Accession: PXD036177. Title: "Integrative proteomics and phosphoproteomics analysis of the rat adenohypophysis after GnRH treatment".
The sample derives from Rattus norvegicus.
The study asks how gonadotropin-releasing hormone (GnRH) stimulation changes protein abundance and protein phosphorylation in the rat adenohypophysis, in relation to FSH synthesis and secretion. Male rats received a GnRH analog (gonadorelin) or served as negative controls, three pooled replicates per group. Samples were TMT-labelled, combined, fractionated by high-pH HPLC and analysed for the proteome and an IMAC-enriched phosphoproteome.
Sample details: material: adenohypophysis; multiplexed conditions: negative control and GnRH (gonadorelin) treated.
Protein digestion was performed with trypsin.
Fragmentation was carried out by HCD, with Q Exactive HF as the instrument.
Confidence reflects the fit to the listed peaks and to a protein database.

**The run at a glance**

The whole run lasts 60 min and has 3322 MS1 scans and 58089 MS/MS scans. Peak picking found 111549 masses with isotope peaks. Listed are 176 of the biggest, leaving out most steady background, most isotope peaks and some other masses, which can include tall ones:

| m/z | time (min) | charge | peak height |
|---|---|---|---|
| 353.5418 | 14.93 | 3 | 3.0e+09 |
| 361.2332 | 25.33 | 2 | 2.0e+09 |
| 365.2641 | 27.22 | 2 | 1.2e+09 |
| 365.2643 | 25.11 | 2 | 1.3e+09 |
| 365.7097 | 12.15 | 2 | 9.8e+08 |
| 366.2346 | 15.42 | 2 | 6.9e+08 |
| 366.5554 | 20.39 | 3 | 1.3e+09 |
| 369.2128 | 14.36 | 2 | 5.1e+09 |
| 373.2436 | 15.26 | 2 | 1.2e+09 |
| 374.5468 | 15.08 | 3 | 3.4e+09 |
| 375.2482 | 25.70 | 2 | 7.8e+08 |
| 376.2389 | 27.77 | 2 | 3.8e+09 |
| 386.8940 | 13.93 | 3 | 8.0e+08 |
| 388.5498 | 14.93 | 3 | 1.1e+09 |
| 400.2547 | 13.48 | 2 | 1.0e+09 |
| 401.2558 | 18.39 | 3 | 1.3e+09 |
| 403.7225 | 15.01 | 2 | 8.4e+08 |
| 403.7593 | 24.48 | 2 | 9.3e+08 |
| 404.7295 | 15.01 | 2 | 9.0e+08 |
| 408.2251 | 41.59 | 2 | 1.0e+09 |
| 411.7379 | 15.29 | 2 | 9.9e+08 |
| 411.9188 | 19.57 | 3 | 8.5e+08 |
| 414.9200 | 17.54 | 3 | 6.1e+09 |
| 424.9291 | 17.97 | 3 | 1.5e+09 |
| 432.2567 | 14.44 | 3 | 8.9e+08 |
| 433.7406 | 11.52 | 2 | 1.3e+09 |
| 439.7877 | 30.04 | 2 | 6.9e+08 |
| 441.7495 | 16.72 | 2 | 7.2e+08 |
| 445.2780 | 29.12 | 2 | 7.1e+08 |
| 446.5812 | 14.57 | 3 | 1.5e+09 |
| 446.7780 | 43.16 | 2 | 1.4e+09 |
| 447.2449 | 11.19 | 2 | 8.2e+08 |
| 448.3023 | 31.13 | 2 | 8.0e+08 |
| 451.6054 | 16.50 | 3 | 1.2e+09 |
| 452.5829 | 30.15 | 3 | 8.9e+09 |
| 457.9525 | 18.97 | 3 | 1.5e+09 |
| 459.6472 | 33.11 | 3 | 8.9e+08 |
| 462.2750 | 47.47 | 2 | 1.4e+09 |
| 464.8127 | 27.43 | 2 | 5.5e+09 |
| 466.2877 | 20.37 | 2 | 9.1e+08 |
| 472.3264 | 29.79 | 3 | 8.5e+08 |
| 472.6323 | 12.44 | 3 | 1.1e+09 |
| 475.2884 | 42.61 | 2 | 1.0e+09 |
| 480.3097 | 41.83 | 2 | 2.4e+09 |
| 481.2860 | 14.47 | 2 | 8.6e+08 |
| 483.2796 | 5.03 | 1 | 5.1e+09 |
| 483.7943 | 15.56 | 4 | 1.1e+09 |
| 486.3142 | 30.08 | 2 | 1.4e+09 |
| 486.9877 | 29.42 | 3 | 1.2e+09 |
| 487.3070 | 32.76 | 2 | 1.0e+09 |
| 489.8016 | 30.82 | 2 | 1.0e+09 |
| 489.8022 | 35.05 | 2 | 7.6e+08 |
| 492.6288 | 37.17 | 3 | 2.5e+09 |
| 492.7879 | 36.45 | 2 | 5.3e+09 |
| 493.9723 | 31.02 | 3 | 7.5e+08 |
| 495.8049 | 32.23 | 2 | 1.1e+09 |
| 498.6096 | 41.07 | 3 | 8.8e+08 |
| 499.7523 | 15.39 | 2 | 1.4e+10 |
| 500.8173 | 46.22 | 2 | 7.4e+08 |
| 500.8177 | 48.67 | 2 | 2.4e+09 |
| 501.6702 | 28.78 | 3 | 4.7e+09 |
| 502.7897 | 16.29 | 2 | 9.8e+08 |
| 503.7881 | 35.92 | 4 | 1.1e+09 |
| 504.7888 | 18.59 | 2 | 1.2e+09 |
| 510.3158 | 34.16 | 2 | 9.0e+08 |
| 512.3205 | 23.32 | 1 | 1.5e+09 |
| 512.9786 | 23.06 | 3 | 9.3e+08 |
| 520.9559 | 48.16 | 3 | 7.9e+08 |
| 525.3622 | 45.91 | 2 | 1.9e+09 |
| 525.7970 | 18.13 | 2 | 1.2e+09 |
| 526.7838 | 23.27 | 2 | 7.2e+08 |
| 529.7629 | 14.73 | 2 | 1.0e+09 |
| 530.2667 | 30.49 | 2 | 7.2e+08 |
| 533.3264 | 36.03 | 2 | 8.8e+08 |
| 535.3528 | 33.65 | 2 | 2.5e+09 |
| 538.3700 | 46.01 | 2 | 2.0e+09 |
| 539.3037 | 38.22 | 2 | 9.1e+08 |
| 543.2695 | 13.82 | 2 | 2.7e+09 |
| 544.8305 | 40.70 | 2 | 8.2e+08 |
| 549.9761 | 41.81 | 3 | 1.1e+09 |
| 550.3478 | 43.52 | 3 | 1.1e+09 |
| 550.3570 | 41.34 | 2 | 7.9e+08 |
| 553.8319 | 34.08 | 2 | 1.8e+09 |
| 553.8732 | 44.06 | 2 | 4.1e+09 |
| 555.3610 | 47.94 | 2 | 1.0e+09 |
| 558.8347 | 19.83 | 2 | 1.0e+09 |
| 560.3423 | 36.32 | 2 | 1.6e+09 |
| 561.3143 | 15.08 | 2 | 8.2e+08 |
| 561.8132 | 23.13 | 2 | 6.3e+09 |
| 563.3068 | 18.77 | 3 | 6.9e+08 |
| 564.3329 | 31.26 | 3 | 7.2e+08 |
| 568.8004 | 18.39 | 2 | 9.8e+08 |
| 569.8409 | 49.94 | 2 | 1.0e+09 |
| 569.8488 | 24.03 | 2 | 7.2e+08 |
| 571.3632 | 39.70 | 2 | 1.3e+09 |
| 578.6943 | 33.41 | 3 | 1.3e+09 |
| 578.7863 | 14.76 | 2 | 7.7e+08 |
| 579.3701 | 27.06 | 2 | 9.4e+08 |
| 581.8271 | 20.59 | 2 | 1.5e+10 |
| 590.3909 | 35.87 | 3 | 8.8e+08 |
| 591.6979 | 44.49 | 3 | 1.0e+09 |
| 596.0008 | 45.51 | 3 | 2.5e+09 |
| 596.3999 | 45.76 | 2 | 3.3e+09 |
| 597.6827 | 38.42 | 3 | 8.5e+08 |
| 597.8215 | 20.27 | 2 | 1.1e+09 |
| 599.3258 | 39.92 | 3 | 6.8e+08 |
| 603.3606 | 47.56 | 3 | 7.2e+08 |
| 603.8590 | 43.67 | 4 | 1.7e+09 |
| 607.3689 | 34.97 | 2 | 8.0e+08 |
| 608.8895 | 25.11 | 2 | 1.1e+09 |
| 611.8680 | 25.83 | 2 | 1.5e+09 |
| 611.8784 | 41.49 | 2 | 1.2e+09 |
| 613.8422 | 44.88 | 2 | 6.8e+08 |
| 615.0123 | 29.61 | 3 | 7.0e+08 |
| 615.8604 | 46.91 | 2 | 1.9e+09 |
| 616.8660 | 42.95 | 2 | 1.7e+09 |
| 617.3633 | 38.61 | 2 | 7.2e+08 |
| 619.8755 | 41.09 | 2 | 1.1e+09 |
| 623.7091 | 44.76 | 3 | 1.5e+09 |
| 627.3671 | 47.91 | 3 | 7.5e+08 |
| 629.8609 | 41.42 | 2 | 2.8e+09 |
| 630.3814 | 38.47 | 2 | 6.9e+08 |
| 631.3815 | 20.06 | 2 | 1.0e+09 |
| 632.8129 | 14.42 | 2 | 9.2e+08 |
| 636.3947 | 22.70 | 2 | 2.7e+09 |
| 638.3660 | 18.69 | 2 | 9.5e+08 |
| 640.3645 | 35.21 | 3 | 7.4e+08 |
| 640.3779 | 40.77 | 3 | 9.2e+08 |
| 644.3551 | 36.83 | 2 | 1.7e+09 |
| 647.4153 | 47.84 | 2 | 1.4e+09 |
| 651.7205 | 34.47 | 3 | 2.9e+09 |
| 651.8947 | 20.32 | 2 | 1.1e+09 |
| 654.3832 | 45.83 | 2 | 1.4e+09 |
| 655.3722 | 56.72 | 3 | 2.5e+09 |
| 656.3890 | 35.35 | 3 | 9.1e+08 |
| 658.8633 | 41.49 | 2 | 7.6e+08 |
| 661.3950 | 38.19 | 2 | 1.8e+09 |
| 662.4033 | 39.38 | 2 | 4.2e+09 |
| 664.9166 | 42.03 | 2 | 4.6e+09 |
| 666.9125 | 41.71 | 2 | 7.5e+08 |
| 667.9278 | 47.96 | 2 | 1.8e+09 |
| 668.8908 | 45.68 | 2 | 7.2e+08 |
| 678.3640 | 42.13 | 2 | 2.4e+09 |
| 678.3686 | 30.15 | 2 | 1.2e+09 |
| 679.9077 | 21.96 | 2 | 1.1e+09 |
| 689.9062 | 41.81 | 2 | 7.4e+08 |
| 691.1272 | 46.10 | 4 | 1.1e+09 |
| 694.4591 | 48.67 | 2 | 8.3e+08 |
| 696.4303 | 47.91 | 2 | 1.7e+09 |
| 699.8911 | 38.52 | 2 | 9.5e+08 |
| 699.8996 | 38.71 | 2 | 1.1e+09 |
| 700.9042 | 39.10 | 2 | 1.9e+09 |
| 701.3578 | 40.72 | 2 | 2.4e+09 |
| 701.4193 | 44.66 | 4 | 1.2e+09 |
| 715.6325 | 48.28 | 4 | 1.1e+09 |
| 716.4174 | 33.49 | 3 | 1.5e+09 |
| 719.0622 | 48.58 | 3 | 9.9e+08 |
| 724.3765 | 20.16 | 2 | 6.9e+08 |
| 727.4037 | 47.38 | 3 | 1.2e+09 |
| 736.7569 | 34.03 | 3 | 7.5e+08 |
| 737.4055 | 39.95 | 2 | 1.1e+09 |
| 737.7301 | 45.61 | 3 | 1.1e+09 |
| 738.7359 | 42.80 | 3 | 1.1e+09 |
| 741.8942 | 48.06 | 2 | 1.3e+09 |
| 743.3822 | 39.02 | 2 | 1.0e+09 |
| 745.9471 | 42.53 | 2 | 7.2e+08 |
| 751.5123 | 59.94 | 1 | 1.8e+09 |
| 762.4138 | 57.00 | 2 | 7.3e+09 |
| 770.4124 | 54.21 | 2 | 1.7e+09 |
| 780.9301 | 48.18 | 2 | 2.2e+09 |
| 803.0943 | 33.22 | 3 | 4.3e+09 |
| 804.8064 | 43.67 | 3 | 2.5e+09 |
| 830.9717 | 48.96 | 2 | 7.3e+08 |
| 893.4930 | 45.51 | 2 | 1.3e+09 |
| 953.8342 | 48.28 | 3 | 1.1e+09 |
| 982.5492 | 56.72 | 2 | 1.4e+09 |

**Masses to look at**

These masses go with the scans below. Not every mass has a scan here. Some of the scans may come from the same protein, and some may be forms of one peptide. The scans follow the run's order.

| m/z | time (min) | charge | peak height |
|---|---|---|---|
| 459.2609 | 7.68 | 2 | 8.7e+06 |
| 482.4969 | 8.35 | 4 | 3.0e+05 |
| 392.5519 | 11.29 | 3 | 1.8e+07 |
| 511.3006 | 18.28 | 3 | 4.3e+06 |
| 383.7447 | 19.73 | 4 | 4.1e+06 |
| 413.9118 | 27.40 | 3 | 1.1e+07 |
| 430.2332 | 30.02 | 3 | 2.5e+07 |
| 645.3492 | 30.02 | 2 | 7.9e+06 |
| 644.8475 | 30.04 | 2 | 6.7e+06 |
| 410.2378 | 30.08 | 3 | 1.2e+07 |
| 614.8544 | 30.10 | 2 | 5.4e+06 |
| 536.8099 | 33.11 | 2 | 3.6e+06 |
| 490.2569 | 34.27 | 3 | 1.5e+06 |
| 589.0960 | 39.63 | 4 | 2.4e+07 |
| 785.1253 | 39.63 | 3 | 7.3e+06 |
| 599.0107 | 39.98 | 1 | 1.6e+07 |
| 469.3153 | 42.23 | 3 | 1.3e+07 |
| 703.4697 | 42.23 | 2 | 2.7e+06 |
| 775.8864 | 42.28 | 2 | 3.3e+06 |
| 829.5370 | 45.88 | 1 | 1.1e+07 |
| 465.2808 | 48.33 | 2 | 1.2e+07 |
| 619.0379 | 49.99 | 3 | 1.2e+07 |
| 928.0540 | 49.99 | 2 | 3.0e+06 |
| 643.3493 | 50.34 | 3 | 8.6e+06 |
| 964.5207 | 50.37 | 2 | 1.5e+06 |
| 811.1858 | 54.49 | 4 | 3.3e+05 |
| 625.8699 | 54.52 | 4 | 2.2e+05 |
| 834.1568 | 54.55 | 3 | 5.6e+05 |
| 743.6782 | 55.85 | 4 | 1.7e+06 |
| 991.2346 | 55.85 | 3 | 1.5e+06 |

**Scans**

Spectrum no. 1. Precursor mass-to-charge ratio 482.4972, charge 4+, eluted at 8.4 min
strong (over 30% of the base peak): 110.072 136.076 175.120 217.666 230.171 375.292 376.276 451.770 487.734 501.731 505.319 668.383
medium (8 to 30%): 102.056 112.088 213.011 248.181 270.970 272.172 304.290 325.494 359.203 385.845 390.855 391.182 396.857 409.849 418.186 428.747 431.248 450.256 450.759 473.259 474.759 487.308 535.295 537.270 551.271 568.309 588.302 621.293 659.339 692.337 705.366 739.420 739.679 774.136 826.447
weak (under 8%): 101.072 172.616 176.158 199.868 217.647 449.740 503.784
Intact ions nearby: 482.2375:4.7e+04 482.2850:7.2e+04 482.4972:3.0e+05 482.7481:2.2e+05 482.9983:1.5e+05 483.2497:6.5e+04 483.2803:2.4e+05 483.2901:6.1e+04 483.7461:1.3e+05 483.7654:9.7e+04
Fragment matches:
- 102.056: Imm-E
- 110.072: Imm-H
- 136.076: Imm-Y
- 230.171: tag ion
- 376.276: y1
- 396.857: b8³⁺
- 431.248: b2
- 487.308: y2-H2O
- 501.731: b6²⁺
- 505.319: y2
- 551.271: b7²⁺
- 568.309: b3
- 621.293: b9-H2O²⁺
- 668.383: y3
- 705.366: b4
- 739.420: y4
- 826.447: y5
Match: [TMT6plex]-SNHHC[Carbamidomethyl]HVSAYEK[TMT6plex]
Certainty: high, 99%
Not ruled out: n/a
Source protein: SUMO specific peptidase 1 (Senp1, A0A0G2K1R8)

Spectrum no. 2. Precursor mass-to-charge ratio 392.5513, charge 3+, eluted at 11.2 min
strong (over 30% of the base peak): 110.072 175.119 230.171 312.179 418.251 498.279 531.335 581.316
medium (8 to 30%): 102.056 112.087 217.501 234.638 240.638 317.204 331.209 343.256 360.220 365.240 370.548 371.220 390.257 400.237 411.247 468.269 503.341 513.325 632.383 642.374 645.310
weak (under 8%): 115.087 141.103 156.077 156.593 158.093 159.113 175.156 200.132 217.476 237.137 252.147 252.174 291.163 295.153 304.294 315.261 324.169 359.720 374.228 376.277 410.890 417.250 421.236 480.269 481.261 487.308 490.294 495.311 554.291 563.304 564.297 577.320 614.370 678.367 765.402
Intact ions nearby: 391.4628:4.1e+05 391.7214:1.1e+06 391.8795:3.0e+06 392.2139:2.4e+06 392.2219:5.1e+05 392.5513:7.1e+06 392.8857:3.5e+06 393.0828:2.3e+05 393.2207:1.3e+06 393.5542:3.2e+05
Fragment matches: no ion series assigned
Match: unassigned

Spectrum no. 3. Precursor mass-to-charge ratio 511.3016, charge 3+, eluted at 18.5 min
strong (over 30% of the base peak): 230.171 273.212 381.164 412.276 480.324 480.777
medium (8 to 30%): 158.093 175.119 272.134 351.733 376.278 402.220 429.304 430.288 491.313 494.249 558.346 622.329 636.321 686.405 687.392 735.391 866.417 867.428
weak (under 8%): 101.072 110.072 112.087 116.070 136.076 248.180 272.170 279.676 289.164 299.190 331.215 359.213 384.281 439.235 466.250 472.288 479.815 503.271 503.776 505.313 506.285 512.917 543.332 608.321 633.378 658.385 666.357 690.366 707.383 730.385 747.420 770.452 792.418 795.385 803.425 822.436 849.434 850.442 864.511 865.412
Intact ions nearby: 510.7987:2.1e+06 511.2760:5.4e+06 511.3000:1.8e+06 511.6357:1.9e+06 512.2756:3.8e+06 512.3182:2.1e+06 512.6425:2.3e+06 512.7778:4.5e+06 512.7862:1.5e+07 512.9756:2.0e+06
Fragment matches:
- 101.072: Imm-Q
- 230.171: tag ion
- 331.215: b1
- 376.278: y1
- 412.276: b2-H2O
- 430.288: b2
- 505.313: y2
- 558.346: b3
- 633.378: y3
- 686.405: b4
- 730.385: y4-NH3
- 747.420: y4
Match: [TMT6plex]-TVQQVNQEK[TMT6plex]
Certainty: high, 99%
Not ruled out: n/a
Source protein: DNA repair protein RAD50 (Rad50, Q9JIL8)
Further peaks fit a co-eluting peptide: [TMT6plex]-GDSFVGGR (2+, m/z 512.28): y1 175.119, y3 289.164, b2 402.220, y6 622.329, b4 636.321, b5 735.391, b7 849.434

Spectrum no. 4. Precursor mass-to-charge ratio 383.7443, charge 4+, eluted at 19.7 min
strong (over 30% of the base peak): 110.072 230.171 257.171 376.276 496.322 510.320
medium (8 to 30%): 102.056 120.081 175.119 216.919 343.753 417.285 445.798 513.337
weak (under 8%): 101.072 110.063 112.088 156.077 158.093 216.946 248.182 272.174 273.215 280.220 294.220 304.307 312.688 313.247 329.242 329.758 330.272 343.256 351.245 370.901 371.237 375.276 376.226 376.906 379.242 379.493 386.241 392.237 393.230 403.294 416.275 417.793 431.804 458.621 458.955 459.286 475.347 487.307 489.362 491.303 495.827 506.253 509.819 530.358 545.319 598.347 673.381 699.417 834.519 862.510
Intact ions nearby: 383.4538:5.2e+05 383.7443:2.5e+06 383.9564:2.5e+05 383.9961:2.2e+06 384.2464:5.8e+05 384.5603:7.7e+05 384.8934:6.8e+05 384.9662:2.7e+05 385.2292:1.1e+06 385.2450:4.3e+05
Fragment matches:
- 102.056: Imm-E
- 110.072: Imm-H
- 120.081: Imm-F
- 230.171: tag ion
- 257.171: y2²⁺
- 294.220: b1²⁺
- 312.688: y3-H2O²⁺
- 343.753: b2²⁺
- 376.276: y1
- 379.242: precursor-H2O⁴⁺
- 379.493: precursor-H2O⁴⁺ 13C
- 417.285: b3²⁺
- 445.798: b4²⁺
- 510.320: b5²⁺
- 513.337: y2
Match: [TMT6plex]-K[TMT6plex]VFGEHK[TMT6plex]
Certainty: fairly high, 95%
Not ruled out: n/a
Source protein: Methylmalonyl-CoA mutase, mitochondrial (Mmut, D3ZKG1)

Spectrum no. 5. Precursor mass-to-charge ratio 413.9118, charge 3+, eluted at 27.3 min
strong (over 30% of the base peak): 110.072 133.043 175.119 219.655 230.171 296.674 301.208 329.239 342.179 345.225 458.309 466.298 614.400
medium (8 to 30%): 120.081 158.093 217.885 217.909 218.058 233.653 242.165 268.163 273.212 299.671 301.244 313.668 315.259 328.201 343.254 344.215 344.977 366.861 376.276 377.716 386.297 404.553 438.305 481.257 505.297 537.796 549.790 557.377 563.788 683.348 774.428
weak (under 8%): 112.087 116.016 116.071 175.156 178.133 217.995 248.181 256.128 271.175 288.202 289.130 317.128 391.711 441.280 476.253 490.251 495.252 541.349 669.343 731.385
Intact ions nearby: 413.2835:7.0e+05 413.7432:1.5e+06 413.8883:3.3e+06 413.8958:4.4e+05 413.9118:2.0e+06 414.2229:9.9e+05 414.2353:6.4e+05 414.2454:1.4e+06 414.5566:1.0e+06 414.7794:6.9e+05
Fragment matches:
- 110.072: Imm-H
- 112.087: Imm-R-NH3
- 133.043: Imm-C(cam)
- 158.093: y1-NH3
- 175.119: y1
- 218.058: internal C[Carbamidomethyl]G
- 230.171: tag ion
- 233.653: b2²⁺
- 271.175: y2-NH3
- 288.202: y2
- 301.244: a1
- 313.668: b3²⁺
- 317.128: internal C[Carbamidomethyl]GV
- 328.201: y3-NH3
- 329.239: b1
- 342.179: b4²⁺
- 345.225: y3
- 391.711: b5²⁺
- 438.305: a2
- 441.280: y4-NH3
- 458.309: y4
- 466.298: b2
- 557.377: y5
- 614.400: y6
- 683.348: b4
- 774.428: y7
Match: [TMT6plex]-VHC[Carbamidomethyl]GVLGLR
Certainty: high, 99%
Not ruled out: n/a
Source protein: Adenylate cyclase type 6 (Adcy6, Q03343) (or a close relative)

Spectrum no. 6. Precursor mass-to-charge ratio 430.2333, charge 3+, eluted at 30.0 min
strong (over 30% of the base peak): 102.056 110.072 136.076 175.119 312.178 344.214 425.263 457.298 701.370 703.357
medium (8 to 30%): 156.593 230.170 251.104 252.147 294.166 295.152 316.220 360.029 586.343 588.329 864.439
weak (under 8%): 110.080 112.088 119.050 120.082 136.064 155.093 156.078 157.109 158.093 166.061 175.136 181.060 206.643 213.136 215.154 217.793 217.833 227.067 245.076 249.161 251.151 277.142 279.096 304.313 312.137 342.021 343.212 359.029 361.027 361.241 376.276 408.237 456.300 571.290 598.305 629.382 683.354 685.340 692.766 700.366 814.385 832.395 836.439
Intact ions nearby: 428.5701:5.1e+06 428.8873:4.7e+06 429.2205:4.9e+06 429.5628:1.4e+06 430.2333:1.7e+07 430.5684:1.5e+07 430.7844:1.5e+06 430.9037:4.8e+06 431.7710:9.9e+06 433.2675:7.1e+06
Fragment matches:
- 102.056: Imm-E
- 110.072: Imm-H
- 112.088: Imm-R-NH3
- 136.076: Imm-Y
- 156.593: y2²⁺
- 157.109: y1-H2O
- 158.093: y1-NH3
- 175.119: y1
- 213.136: y3²⁺
- 227.067: internal ED-H2O
- 230.170: tag ion
- 245.076: internal ED
- 251.104: internal DY-CO
- 251.151: internal IH
- 279.096: internal DY
- 294.166: y2-H2O
- 295.152: y2-NH3
- 312.178: y2
- 316.220: a1
- 344.214: b1
- 408.237: y3-NH3
- 425.263: y3
- 457.298: b2
- 586.343: b3
- 588.329: y4
- 683.354: b4-H2O
- 685.340: y5-H2O
- 701.370: b4
- 703.357: y5
- 814.385: y6-H2O
- 832.395: y6
- 836.439: a5
- 864.439: b5
Match: [TMT6plex]-NIEDYIHR
Certainty: high, 99%
Not ruled out: n/a
Source protein: Probable ATP-dependent RNA helicase DDX23 (Ddx23, A6KC96)

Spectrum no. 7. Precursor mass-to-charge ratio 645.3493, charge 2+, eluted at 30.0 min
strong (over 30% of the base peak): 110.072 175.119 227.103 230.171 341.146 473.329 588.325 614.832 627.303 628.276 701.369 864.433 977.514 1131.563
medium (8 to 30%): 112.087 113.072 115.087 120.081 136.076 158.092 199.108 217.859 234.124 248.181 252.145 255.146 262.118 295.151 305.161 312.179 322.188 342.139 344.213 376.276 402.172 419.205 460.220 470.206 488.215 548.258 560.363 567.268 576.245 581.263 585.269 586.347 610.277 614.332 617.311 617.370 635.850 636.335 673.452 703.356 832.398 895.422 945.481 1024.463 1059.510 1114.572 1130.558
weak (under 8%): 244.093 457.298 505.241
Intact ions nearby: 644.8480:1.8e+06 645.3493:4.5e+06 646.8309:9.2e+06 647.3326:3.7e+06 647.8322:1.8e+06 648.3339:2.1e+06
Fragment matches:
- 110.072: Imm-H
- 112.087: Imm-R-NH3
- 136.076: Imm-Y
- 158.092: y1-NH3
- 175.119: y1
- 230.171: tag ion
- 295.151: y2-NH3
- 312.179: y2
- 344.213: b1
- 457.298: b2
- 586.347: b3
- 588.325: y4
- 636.335: precursor-NH3²⁺
- 701.369: b4
- 703.356: y5
- 832.398: y6
- 864.433: b5
- 945.481: y7
- 977.514: b6
- 1114.572: b7
Match: [TMT6plex]-NIEDYIHR as its M+1 isotope
Certainty: high, 99%
Not ruled out: n/a
Source protein: Probable ATP-dependent RNA helicase DDX23 (Ddx23, A6KC96)

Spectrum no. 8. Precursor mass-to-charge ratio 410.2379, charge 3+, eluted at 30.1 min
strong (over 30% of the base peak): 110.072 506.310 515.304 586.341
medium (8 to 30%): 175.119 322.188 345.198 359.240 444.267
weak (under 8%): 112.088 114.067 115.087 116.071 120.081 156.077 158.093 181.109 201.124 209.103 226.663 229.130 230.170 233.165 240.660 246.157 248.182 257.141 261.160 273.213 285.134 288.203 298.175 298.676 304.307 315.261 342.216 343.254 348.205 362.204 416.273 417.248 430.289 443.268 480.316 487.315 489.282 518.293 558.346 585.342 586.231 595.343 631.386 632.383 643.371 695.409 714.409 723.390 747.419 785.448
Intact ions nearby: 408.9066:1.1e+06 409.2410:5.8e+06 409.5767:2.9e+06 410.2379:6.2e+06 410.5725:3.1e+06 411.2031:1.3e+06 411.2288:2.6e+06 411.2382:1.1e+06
Fragment matches:
- 110.072: Imm-H
- 112.088: Imm-R-NH3
- 120.081: Imm-F
- 158.093: y1-NH3
- 175.119: y1
- 181.109: internal AH-CO
- 209.103: internal AH
- 229.130: y2-NH3
- 230.170: tag ion
- 233.165: internal FL-CO
- 246.157: y2
- 257.141: internal HF-CO
- 261.160: internal FL
- 285.134: internal HF
- 322.188: y5²⁺
- 342.216: y3-NH3
- 345.198: b1
- 359.240: y3
- 362.204: b5²⁺
- 416.273: a2
- 444.267: b2
- 489.282: y4-NH3
- 506.310: y4
- 515.304: b3
- 558.346: a4
- 586.341: b4
- 643.371: y5
- 714.409: y6
- 785.448: y7
Match: [TMT6plex]-DVAAHFLAR
Certainty: high, 99%
Not ruled out: n/a
Source protein: Adenylate cyclase type 6 (Adcy6, Q03343) (or a close relative)

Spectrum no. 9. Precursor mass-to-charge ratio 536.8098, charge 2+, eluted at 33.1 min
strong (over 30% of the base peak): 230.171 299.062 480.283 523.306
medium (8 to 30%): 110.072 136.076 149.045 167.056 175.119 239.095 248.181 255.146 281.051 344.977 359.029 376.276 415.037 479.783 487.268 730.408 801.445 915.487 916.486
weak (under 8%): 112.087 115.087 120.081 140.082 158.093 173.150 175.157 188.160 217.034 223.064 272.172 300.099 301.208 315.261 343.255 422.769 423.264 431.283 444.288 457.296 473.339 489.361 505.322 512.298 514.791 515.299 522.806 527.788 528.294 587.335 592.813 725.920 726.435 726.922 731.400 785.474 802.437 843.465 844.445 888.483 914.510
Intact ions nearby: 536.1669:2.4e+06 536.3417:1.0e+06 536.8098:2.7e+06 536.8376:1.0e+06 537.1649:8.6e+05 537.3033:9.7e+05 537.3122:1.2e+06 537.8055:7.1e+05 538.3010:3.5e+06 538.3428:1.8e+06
Fragment matches:
- 112.087: Imm-R-NH3
- 158.093: y1-NH3
- 175.119: y1
- 230.171: tag ion
- 255.146: y2-NH3
- 272.172: y2
- 315.261: a1
- 343.255: b1
- 457.296: b2
- 528.294: precursor-NH3²⁺
- 730.408: b4
- 801.445: b5
Match: [TMT6plex]-LNWSAPR
Certainty: fairly high, 90%
Not ruled out: n/a
Source protein: Translation initiation factor eIF2 assembly protein (Cdc123, Q62834)

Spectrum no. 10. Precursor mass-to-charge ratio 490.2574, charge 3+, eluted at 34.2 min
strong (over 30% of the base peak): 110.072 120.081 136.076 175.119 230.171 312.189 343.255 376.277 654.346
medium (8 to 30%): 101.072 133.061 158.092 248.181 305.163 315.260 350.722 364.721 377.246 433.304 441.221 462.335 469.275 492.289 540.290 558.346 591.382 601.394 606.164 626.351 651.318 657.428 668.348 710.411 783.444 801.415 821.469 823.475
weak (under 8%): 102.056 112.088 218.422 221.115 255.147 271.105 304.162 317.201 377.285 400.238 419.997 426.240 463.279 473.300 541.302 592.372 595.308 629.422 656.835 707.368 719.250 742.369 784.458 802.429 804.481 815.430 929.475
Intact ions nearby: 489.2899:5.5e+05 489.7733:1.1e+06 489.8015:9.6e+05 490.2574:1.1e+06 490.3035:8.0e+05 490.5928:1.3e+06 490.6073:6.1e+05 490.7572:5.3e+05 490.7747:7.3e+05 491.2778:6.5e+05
Fragment matches:
- 101.072: Imm-Q
- 102.056: Imm-E
- 110.072: Imm-H
- 112.088: Imm-R-NH3
- 120.081: Imm-F
- 136.076: Imm-Y
- 158.092: y1-NH3
- 175.119: y1
- 221.115: y3²⁺
- 230.171: tag ion
- 304.162: y2
- 441.221: y3
- 540.290: y4
- 626.351: a3
- 651.318: y5-NH3
- 654.346: b3
- 668.348: y5
- 801.415: b4
- 929.475: b5
Match: [TMT6plex]-FNYFQVHER
Certainty: high, 99%
Not ruled out: n/a
Source protein: Zinc finger protein 619 like 1 (Zfp619l1, A0A8I5Y542)

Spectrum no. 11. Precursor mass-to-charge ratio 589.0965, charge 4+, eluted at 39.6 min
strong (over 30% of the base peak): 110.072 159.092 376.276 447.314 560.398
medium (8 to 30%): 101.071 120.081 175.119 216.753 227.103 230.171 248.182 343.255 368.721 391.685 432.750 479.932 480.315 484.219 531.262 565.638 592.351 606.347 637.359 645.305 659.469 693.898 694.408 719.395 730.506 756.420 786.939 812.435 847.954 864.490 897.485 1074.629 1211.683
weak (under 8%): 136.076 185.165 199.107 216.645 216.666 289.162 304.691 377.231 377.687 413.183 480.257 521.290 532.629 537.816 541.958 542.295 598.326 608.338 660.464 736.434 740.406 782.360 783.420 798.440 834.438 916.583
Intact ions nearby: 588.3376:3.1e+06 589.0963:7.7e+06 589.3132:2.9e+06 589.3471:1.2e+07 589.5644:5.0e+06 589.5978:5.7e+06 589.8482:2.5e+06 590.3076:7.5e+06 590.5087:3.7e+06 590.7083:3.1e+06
Fragment matches:
- 101.071: Imm-Q
- 110.072: Imm-H
- 159.092: Imm-W
- 199.107: internal PE-CO
- 227.103: internal PE
- 230.171: tag ion
- 304.691: b3²⁺
- 343.255: b1
- 368.721: b4²⁺
- 376.276: y1
- 413.183: internal PEW
- 432.750: b5²⁺
- 447.314: y2
- 479.932: b10³⁺
- 480.315: b2
- 484.219: internal PEWA
- 537.816: b7²⁺
- 541.958: b11³⁺
- 542.295: b11³⁺ 13C
- 560.398: y3
- 565.638: b12³⁺
- 606.347: b8²⁺
- 659.469: y4
- 719.395: b10²⁺
- 730.506: y5
- 736.434: b4
- 812.435: b11²⁺
- 847.954: b12²⁺
- 864.490: b5
- 897.485: b13²⁺
- 916.583: y6
- 1074.629: b7
- 1211.683: b8
Match: [TMT6plex]-LHQQQPLHPEWAVLAK[TMT6plex]
Certainty: high, 99%
Not ruled out: n/a
Source protein: Methylmalonyl-CoA mutase, mitochondrial (Mmut, D3ZKG1)

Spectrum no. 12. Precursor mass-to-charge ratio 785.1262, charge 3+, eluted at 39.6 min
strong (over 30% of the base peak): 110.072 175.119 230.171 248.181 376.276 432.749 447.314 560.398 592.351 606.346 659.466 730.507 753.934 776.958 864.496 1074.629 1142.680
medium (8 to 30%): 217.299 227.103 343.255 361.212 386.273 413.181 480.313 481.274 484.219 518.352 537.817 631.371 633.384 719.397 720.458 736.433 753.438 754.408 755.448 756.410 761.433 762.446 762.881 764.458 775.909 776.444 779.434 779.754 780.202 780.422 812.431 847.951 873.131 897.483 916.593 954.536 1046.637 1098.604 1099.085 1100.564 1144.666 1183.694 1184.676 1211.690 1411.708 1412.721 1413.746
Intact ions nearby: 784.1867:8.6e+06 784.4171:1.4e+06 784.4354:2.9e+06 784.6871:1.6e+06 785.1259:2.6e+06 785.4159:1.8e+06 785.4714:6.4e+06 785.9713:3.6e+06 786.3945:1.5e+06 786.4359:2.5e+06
The same neutral mass as scan 11, at another charge and at about the same time. Shared peaks include scan 11's b11²⁺, b12²⁺, b13²⁺, y1, y2, y3, y4 and y5.
Fragment matches:
- 110.072: Imm-H
- 227.103: internal PE
- 230.171: tag ion
- 343.255: b1
- 376.276: y1
- 413.181: internal PEW
- 432.749: b5²⁺
- 447.314: y2
- 480.313: b2
- 481.274: b6²⁺
- 484.219: internal PEWA
- 537.817: b7²⁺
- 560.398: y3
- 606.346: b8²⁺
- 631.371: y9-H2O²⁺
- 659.466: y4
- 719.397: b10²⁺
- 730.507: y5
- 736.433: b4
- 812.431: b11²⁺
- 847.951: b12²⁺
- 864.496: b5
- 897.483: b13²⁺
- 1046.637: a7
- 1074.629: b7
- 1142.680: y8
- 1183.694: a8
- 1211.690: b8
Match: [TMT6plex]-LHQQQPLHPEWAVLAK[TMT6plex]
Certainty: high, 99%
Not ruled out: n/a
Source protein: Methylmalonyl-CoA mutase, mitochondrial (Mmut, D3ZKG1)

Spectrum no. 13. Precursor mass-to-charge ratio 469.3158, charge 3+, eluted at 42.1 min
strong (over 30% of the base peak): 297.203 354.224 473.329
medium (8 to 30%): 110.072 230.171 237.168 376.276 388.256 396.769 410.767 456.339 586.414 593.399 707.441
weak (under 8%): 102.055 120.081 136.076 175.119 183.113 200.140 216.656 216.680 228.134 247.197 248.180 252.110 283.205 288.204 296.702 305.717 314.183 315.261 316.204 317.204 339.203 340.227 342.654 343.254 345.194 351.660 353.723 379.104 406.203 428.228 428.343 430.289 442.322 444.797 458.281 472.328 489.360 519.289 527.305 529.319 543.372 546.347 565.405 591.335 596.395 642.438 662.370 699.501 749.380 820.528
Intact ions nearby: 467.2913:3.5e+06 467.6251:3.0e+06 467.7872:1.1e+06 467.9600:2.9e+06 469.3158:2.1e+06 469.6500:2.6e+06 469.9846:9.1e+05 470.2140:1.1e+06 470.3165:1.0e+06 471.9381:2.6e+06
Fragment matches:
- 110.072: Imm-H
- 200.140: internal NI-CO
- 228.134: internal NI
- 230.171: tag ion
- 237.168: y2²⁺
- 252.110: internal HN
- 297.203: b3²⁺
- 315.261: a1
- 343.254: b1
- 354.224: b4²⁺
- 376.276: y1
- 410.767: b5²⁺
- 428.343: a2
- 456.339: b2
- 473.329: y2
- 565.405: a3
- 586.414: y3
- 593.399: b3
- 699.501: y4
- 707.441: b4
- 820.528: b5
Match: [TMT6plex]-LLHNILPK[TMT6plex]
Certainty: high, 99%
Not ruled out: n/a
Source protein: Adenylate cyclase type 6 (Adcy6, Q03343) (or a close relative)

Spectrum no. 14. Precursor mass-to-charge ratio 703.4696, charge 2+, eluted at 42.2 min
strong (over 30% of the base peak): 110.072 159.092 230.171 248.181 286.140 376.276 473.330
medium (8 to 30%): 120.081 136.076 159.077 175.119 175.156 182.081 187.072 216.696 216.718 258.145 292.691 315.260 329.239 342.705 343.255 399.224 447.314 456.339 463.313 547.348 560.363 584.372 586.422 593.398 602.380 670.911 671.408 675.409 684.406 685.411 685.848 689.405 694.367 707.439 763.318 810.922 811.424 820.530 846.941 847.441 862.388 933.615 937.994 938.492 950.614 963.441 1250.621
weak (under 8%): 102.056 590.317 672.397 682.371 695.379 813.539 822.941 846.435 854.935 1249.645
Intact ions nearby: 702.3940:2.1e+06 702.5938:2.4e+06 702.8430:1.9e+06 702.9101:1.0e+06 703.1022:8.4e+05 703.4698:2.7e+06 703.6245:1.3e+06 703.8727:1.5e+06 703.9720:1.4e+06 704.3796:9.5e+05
The same neutral mass as scan 13, at another charge and at about the same time. Shared peaks include that scan's b1, b2, b3, b4, b5, y1, y2 and y3.
Fragment matches:
- 110.072: Imm-H
- 230.171: tag ion
- 315.260: a1
- 343.255: b1
- 376.276: y1
- 456.339: b2
- 473.330: y2
- 586.422: y3
- 593.398: b3
- 707.439: b4
- 813.539: y5
- 820.530: b5
- 933.615: b6
- 950.614: y6
Match: [TMT6plex]-LLHNILPK[TMT6plex]
Certainty: high, 99%
Not ruled out: n/a
Source protein: Adenylate cyclase type 6 (Adcy6, Q03343) (or a close relative)

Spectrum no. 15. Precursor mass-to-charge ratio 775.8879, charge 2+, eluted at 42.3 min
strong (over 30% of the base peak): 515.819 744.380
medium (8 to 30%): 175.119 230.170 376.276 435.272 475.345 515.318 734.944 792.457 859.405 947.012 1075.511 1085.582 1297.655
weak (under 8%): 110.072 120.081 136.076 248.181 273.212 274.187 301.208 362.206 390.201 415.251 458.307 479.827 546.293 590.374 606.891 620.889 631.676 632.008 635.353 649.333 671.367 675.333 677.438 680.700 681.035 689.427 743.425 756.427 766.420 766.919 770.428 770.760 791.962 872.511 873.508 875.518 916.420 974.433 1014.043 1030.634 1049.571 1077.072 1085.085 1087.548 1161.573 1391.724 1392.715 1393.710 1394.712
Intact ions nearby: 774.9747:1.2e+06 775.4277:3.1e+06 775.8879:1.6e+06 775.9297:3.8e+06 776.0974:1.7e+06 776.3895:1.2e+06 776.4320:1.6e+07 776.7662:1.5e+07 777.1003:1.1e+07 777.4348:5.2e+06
Fragment matches:
- 120.081: Imm-F
- 175.119: y1
- 230.170: tag ion
- 362.206: a1
- 390.201: b1
- 435.272: y3
- 635.353: y5
- 916.420: b5
- 1161.573: y9
Match: [TMT6plex]-C[Carbamidomethyl]PWQDEAFIR
Certainty: fairly high, 90%
Not ruled out: n/a
Source protein: Adenylate cyclase type 6 (Adcy6, Q03343)
Further peaks fit a co-eluting peptide: [TMT6plex]-AGSLK[TMT6plex]DPLLDDHGDFIR (3+, m/z 776.43): y6 744.380, y7 859.405, y8 974.433, b6 1030.634, y11 1297.655

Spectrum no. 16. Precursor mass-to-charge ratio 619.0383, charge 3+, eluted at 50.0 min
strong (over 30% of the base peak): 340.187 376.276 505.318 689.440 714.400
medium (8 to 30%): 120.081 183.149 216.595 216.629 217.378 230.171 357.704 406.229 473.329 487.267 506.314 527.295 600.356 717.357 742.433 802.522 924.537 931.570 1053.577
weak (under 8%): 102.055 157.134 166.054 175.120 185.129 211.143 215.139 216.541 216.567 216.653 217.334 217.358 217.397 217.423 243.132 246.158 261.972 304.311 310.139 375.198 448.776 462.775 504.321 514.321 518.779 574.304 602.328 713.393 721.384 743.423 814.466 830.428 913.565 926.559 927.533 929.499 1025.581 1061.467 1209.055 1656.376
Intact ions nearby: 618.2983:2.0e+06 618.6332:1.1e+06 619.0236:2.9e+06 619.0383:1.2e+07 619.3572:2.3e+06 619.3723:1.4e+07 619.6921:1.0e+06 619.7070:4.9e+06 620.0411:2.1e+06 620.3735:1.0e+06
Fragment matches:
- 102.055: Imm-E
- 157.134: internal IA-CO
- 183.149: internal PL-CO
- 185.129: internal IA
- 211.143: internal PL
- 215.139: internal LE-CO
- 230.171: tag ion
- 243.132: internal LE
- 340.187: internal PLE
- 376.276: y1
- 487.267: b2
- 505.318: y2
- 514.321: y7-NH3²⁺
- 600.356: b3
- 689.440: y4
- 714.400: b4
- 802.522: y5
- 913.565: y6-H2O
- 924.537: b6
- 931.570: y6
- 1025.581: a7
- 1053.577: b7
Match: [TMT6plex]-EQINPLEIALEK[TMT6plex]
Certainty: high, 99%
Not ruled out: n/a
Source protein: DNA repair protein RAD50 (Rad50, Q9JIL8)

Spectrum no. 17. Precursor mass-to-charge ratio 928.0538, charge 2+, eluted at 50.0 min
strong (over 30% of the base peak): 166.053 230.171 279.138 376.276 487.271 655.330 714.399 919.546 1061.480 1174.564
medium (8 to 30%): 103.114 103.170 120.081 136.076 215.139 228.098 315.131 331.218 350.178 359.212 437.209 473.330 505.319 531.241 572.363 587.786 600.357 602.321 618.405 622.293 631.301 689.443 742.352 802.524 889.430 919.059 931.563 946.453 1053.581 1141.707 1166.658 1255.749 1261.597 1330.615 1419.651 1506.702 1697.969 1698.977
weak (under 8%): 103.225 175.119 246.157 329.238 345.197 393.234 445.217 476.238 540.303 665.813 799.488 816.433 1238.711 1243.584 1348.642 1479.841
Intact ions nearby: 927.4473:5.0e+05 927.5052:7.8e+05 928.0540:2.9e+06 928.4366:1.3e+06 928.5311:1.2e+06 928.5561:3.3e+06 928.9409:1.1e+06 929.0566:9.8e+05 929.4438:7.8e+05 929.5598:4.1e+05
Same neutral mass as scan 16, in a different charge state and at about the same time. Recurring here: that scan's b3, b4, b7, y1, y2, y4, y5 and y6.
Fragment matches:
- 230.171: tag ion
- 331.218: a1
- 359.212: b1
- 376.276: y1
- 487.271: b2
- 505.319: y2
- 572.363: a3
- 600.357: b3
- 618.405: y3
- 689.443: y4
- 714.399: b4
- 802.524: y5
- 919.546: precursor-NH3²⁺
- 931.563: y6
- 1053.581: b7
- 1141.707: y8
- 1166.658: b8
- 1238.711: y9-NH3
- 1255.749: y9
- 1479.841: b11
Match: [TMT6plex]-EQINPLEIALEK[TMT6plex]
Certainty: high, 99%
Not ruled out: n/a
Source protein: DNA repair protein RAD50 (Rad50, Q9JIL8)

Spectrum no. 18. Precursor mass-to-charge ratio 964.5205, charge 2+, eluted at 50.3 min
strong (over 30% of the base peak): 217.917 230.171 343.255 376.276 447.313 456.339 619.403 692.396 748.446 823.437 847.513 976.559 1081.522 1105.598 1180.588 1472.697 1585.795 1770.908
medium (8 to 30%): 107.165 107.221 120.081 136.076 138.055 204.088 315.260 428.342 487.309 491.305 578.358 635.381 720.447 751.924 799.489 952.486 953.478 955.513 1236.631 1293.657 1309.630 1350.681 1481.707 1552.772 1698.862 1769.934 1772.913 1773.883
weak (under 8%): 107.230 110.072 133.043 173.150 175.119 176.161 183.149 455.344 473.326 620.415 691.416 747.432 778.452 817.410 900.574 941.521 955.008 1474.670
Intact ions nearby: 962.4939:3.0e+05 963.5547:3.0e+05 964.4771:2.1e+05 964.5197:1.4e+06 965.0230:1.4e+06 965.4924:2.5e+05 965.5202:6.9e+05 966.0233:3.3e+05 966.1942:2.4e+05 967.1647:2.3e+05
Fragment matches:
- 136.076: Imm-Y
- 230.171: tag ion
- 315.260: a1
- 343.255: b1
- 376.276: y1
- 428.342: a2
- 447.313: y2
- 456.339: b2
- 578.358: y3
- 619.403: b3
- 635.381: y4
- 692.396: y5
- 720.447: a4
- 748.446: b4
- 823.437: y6
- 847.513: b5
- 952.486: y7
- 955.513: precursor-H2O²⁺
- 976.559: b6
- 1081.522: y8
- 1105.598: b7
- 1180.588: y9
- 1236.631: b8
- 1293.657: b9
- 1309.630: y10
- 1350.681: b10
- 1472.697: y11
- 1481.707: b11
- 1552.772: b12
- 1585.795: y12
Match: [TMT6plex]-LIYEVEEMGGMAK[TMT6plex]
Certainty: high, 99%
Not ruled out: n/a
Source protein: Methylmalonyl-CoA mutase, mitochondrial (Mmut, D3ZKG1)

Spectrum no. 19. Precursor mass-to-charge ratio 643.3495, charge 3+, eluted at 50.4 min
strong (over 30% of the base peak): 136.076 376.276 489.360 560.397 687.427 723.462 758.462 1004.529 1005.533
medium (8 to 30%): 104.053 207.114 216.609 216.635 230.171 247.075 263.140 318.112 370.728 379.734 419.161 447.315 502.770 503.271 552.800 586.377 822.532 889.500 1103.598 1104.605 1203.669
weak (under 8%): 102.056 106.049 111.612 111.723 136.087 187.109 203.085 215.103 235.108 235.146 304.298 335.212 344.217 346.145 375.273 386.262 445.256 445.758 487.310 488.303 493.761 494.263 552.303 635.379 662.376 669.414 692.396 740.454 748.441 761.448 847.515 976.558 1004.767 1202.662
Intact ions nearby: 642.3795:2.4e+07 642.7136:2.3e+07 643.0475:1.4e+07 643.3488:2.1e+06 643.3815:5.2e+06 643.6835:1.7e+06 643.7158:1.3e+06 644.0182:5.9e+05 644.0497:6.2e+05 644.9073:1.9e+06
The same neutral mass as scan 18, at another charge and at about the same time. The peaks in common include that scan's b4, b5, b6, y1, y2, y4 and y5.
Fragment matches:
- 102.056: Imm-E
- 104.053: Imm-M
- 136.076: Imm-Y
- 230.171: tag ion
- 376.276: y1
- 447.315: y2
- 635.379: y4
- 692.396: y5
- 748.441: b4
- 847.515: b5
- 976.558: b6
Match: [TMT6plex]-LIYEVEEMGGMAK[TMT6plex]
Certainty: high, 99%
Not ruled out: n/a
Source protein: Methylmalonyl-CoA mutase, mitochondrial (Mmut, D3ZKG1)

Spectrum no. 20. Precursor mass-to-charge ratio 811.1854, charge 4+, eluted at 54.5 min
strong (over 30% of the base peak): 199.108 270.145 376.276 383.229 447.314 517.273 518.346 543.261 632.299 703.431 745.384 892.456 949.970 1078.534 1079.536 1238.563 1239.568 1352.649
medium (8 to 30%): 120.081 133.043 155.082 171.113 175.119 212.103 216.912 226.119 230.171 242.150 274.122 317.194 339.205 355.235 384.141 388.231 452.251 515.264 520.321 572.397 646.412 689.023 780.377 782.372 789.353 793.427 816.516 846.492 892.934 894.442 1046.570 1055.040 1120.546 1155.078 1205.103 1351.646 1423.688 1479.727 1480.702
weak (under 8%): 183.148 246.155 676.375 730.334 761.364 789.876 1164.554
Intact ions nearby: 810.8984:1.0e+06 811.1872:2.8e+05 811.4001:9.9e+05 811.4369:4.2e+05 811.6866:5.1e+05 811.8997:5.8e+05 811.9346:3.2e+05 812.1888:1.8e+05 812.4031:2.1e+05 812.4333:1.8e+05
Fragment matches:
- 120.081: Imm-F
- 133.043: Imm-C(cam)
- 230.171: tag ion
- 242.150: internal LGA
- 376.276: y1
- 447.314: y2
- 518.346: y3
- 646.412: y4
- 676.375: b4
- 703.431: y5
- 816.516: y6
- 846.492: b6
- 892.934: b14²⁺
- 949.970: b15²⁺
- 1046.570: b8
- 1055.040: b17²⁺
- 1120.546: b18²⁺
- 1155.078: b19-H2O²⁺
- 1205.103: b20-NH3²⁺
Match: [TMT6plex]-VEAFLGAELC[Carbamidomethyl]QEAHNPIMSVLGQAAK[TMT6plex]
Certainty: high, 99%
Not ruled out: n/a
Source protein: Glutathione S-transferase theta-2 (Gstt2, P30713)

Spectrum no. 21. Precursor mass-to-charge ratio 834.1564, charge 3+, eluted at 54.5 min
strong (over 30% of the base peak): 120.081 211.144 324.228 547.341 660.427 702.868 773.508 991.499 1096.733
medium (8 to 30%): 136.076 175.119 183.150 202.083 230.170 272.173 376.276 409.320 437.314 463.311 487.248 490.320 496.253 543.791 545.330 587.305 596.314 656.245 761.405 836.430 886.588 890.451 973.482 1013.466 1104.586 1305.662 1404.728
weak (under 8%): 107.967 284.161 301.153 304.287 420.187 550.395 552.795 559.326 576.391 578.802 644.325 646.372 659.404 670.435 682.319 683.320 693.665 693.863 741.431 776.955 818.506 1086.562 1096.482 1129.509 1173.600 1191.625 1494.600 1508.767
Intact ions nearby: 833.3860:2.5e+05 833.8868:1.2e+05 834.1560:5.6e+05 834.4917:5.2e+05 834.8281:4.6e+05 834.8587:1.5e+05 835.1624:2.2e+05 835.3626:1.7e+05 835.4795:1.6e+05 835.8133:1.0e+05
Fragment matches:
- 183.150: internal PI-CO
- 202.083: internal SN
- 211.144: internal PI
- 230.170: tag ion
- 301.153: internal SNV
- 324.228: internal PIL
- 376.276: y1
- 437.314: internal PILI
- 490.320: y2
- 545.330: b3
- 547.341: y3
- 550.395: internal PILIL
- 646.372: b4
- 660.427: y4
- 761.405: b5
- 773.508: y5
- 886.588: y6
- 890.451: b6
- 973.482: b7-H2O
- 991.499: b7
- 1086.562: b8-H2O
- 1096.733: y8
- 1104.586: b8
- 1173.600: b9-H2O
- 1191.625: b9
- 1305.662: b10
- 1404.728: b11
Match: [TMT6plex]-ALMTDETISNVPILILGNK[TMT6plex]
Certainty: high, 99%
Not ruled out: n/a
Source protein: small monomeric GTPase (Sar1a, A0A8I5ZTV6)

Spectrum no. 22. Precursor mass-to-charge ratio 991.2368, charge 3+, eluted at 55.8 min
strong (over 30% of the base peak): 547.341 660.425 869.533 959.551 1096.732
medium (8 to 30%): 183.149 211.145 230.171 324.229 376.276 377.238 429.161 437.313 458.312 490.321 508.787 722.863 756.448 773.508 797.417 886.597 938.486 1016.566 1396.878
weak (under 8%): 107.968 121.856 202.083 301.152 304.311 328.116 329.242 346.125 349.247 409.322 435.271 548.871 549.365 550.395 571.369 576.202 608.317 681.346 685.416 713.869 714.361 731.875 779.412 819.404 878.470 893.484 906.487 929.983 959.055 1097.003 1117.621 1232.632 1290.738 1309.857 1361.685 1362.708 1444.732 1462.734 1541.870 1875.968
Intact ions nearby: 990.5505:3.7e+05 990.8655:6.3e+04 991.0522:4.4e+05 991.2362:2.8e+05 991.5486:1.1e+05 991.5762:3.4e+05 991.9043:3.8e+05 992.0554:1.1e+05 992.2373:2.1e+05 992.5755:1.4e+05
Relative to scan 21, the neutral mass is about 471.24 Da heavier. Recurring here: that scan's y1, y2, y3, y4, y5, y6 and y8. Shifted by that mass: scan 21's b3 to 1016.566 (b7 here), b4 to 1117.621 (b8 here), b5 to 1232.632 (b9 here), b6 to 1361.685 (b10 here), b7 to 1462.734 (b11 here).
Fragment matches:
- 183.149: internal PI-CO
- 202.083: internal SN
- 211.145: internal PI
- 230.171: tag ion
- 301.152: internal SNV
- 324.229: internal PIL
- 328.116: internal TDE-H2O
- 329.242: b1
- 346.125: internal TDE
- 376.276: y1
- 437.313: internal PILI
- 490.321: y2
- 547.341: y3
- 548.871: y8²⁺
- 550.395: internal PILIL
- 571.369: b3
- 660.425: y4
- 685.416: b4
- 756.448: b5
- 773.508: y5
- 869.533: b6
- 886.597: y6
- 1016.566: b7
- 1096.732: y8
- 1117.621: b8
- 1232.632: b9
- 1309.857: y10
- 1361.685: b10
- 1396.878: y11
- 1444.732: b11-H2O
- 1462.734: b11
- 1875.968: b15
Match: [TMT6plex]-VELNALM[Oxidation]TDETISNVPILILGNK[TMT6plex]
Certainty: high, 99%
Not ruled out: n/a
Source protein: small monomeric GTPase (Sar1a, A0A8I5ZTV6)

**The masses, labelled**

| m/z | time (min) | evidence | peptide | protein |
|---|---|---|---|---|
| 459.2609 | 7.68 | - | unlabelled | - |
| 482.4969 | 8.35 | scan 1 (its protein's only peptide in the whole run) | [TMT6plex]-SNHHC[Carbamidomethyl]HVSAYEK[TMT6plex] | Senp1 (rests on one peptide) |
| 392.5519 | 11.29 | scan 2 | unlabelled | - |
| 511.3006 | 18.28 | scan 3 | [TMT6plex]-TVQQVNQEK[TMT6plex] | Rad50 |
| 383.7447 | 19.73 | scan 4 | [TMT6plex]-K[TMT6plex]VFGEHK[TMT6plex] | Mmut |
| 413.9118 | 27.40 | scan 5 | [TMT6plex]-VHC[Carbamidomethyl]GVLGLR | Adcy6 (or a close relative) |
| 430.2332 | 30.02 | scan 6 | [TMT6plex]-NIEDYIHR | Ddx23 |
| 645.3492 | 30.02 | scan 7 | [TMT6plex]-NIEDYIHR as its M+1 isotope | Ddx23 |
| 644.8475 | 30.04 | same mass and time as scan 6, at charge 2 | [TMT6plex]-NIEDYIHR | Ddx23 |
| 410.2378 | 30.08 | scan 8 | [TMT6plex]-DVAAHFLAR | Adcy6 (or a close relative) |
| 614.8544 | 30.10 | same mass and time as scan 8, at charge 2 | [TMT6plex]-DVAAHFLAR | Adcy6 (or a close relative) |
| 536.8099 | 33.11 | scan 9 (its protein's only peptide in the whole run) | [TMT6plex]-LNWSAPR | Cdc123 (rests on one peptide) |
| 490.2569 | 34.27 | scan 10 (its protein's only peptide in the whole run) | [TMT6plex]-FNYFQVHER | Zfp619l1 (rests on one peptide) |
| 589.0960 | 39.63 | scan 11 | [TMT6plex]-LHQQQPLHPEWAVLAK[TMT6plex] | Mmut |
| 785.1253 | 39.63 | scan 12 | [TMT6plex]-LHQQQPLHPEWAVLAK[TMT6plex] | Mmut |
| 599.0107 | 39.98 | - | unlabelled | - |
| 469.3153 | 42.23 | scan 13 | [TMT6plex]-LLHNILPK[TMT6plex] | Adcy6 (or a close relative) |
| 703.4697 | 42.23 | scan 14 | [TMT6plex]-LLHNILPK[TMT6plex] | Adcy6 (or a close relative) |
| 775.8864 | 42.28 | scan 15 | [TMT6plex]-C[Carbamidomethyl]PWQDEAFIR | Adcy6 |
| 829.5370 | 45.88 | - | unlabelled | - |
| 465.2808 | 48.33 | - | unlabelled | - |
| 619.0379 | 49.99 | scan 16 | [TMT6plex]-EQINPLEIALEK[TMT6plex] | Rad50 |
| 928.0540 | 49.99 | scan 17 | [TMT6plex]-EQINPLEIALEK[TMT6plex] | Rad50 |
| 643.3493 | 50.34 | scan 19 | [TMT6plex]-LIYEVEEMGGMAK[TMT6plex] | Mmut |
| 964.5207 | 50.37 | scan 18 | [TMT6plex]-LIYEVEEMGGMAK[TMT6plex] | Mmut |
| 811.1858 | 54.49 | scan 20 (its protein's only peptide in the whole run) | [TMT6plex]-VEAFLGAELC[Carbamidomethyl]QEAHNPIMSVLGQAAK[TMT6plex] | Gstt2 (rests on one peptide) |
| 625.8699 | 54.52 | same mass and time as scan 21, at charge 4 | [TMT6plex]-ALMTDETISNVPILILGNK[TMT6plex] | Sar1a |
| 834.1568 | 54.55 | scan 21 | [TMT6plex]-ALMTDETISNVPILILGNK[TMT6plex] | Sar1a |
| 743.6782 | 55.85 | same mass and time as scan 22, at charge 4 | [TMT6plex]-VELNALM[Oxidation]TDETISNVPILILGNK[TMT6plex] | Sar1a |
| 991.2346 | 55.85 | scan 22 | [TMT6plex]-VELNALM[Oxidation]TDETISNVPILILGNK[TMT6plex] | Sar1a |

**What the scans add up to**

- Scans 3, 16 and 17: 2 peptides of DNA repair protein RAD50 (Rad50, Q9JIL8). These scans cover residues 824-832 and 910-921 of its 1312 residues.
- Scans 4, 11, 12, 18 and 19: 3 peptides of Methylmalonyl-CoA mutase, mitochondrial (Mmut, D3ZKG1). These scans cover residues 116-131, 528-540 and 654-660 of its 833 residues.
- Scans 5, 8, 13, 14 and 15: 4 peptides of Adenylate cyclase type 6 (Adcy6, Q03343). These scans cover residues 62-71, 478-486 and 945-961 of its 1166 residues. 3 of the peptides could also come from a close relative.
- Scans 21 and 22: 2 peptides of small monomeric GTPase (Sar1a, A0A8I5ZTV6). These scans cover residues 113-135 of its 198 residues.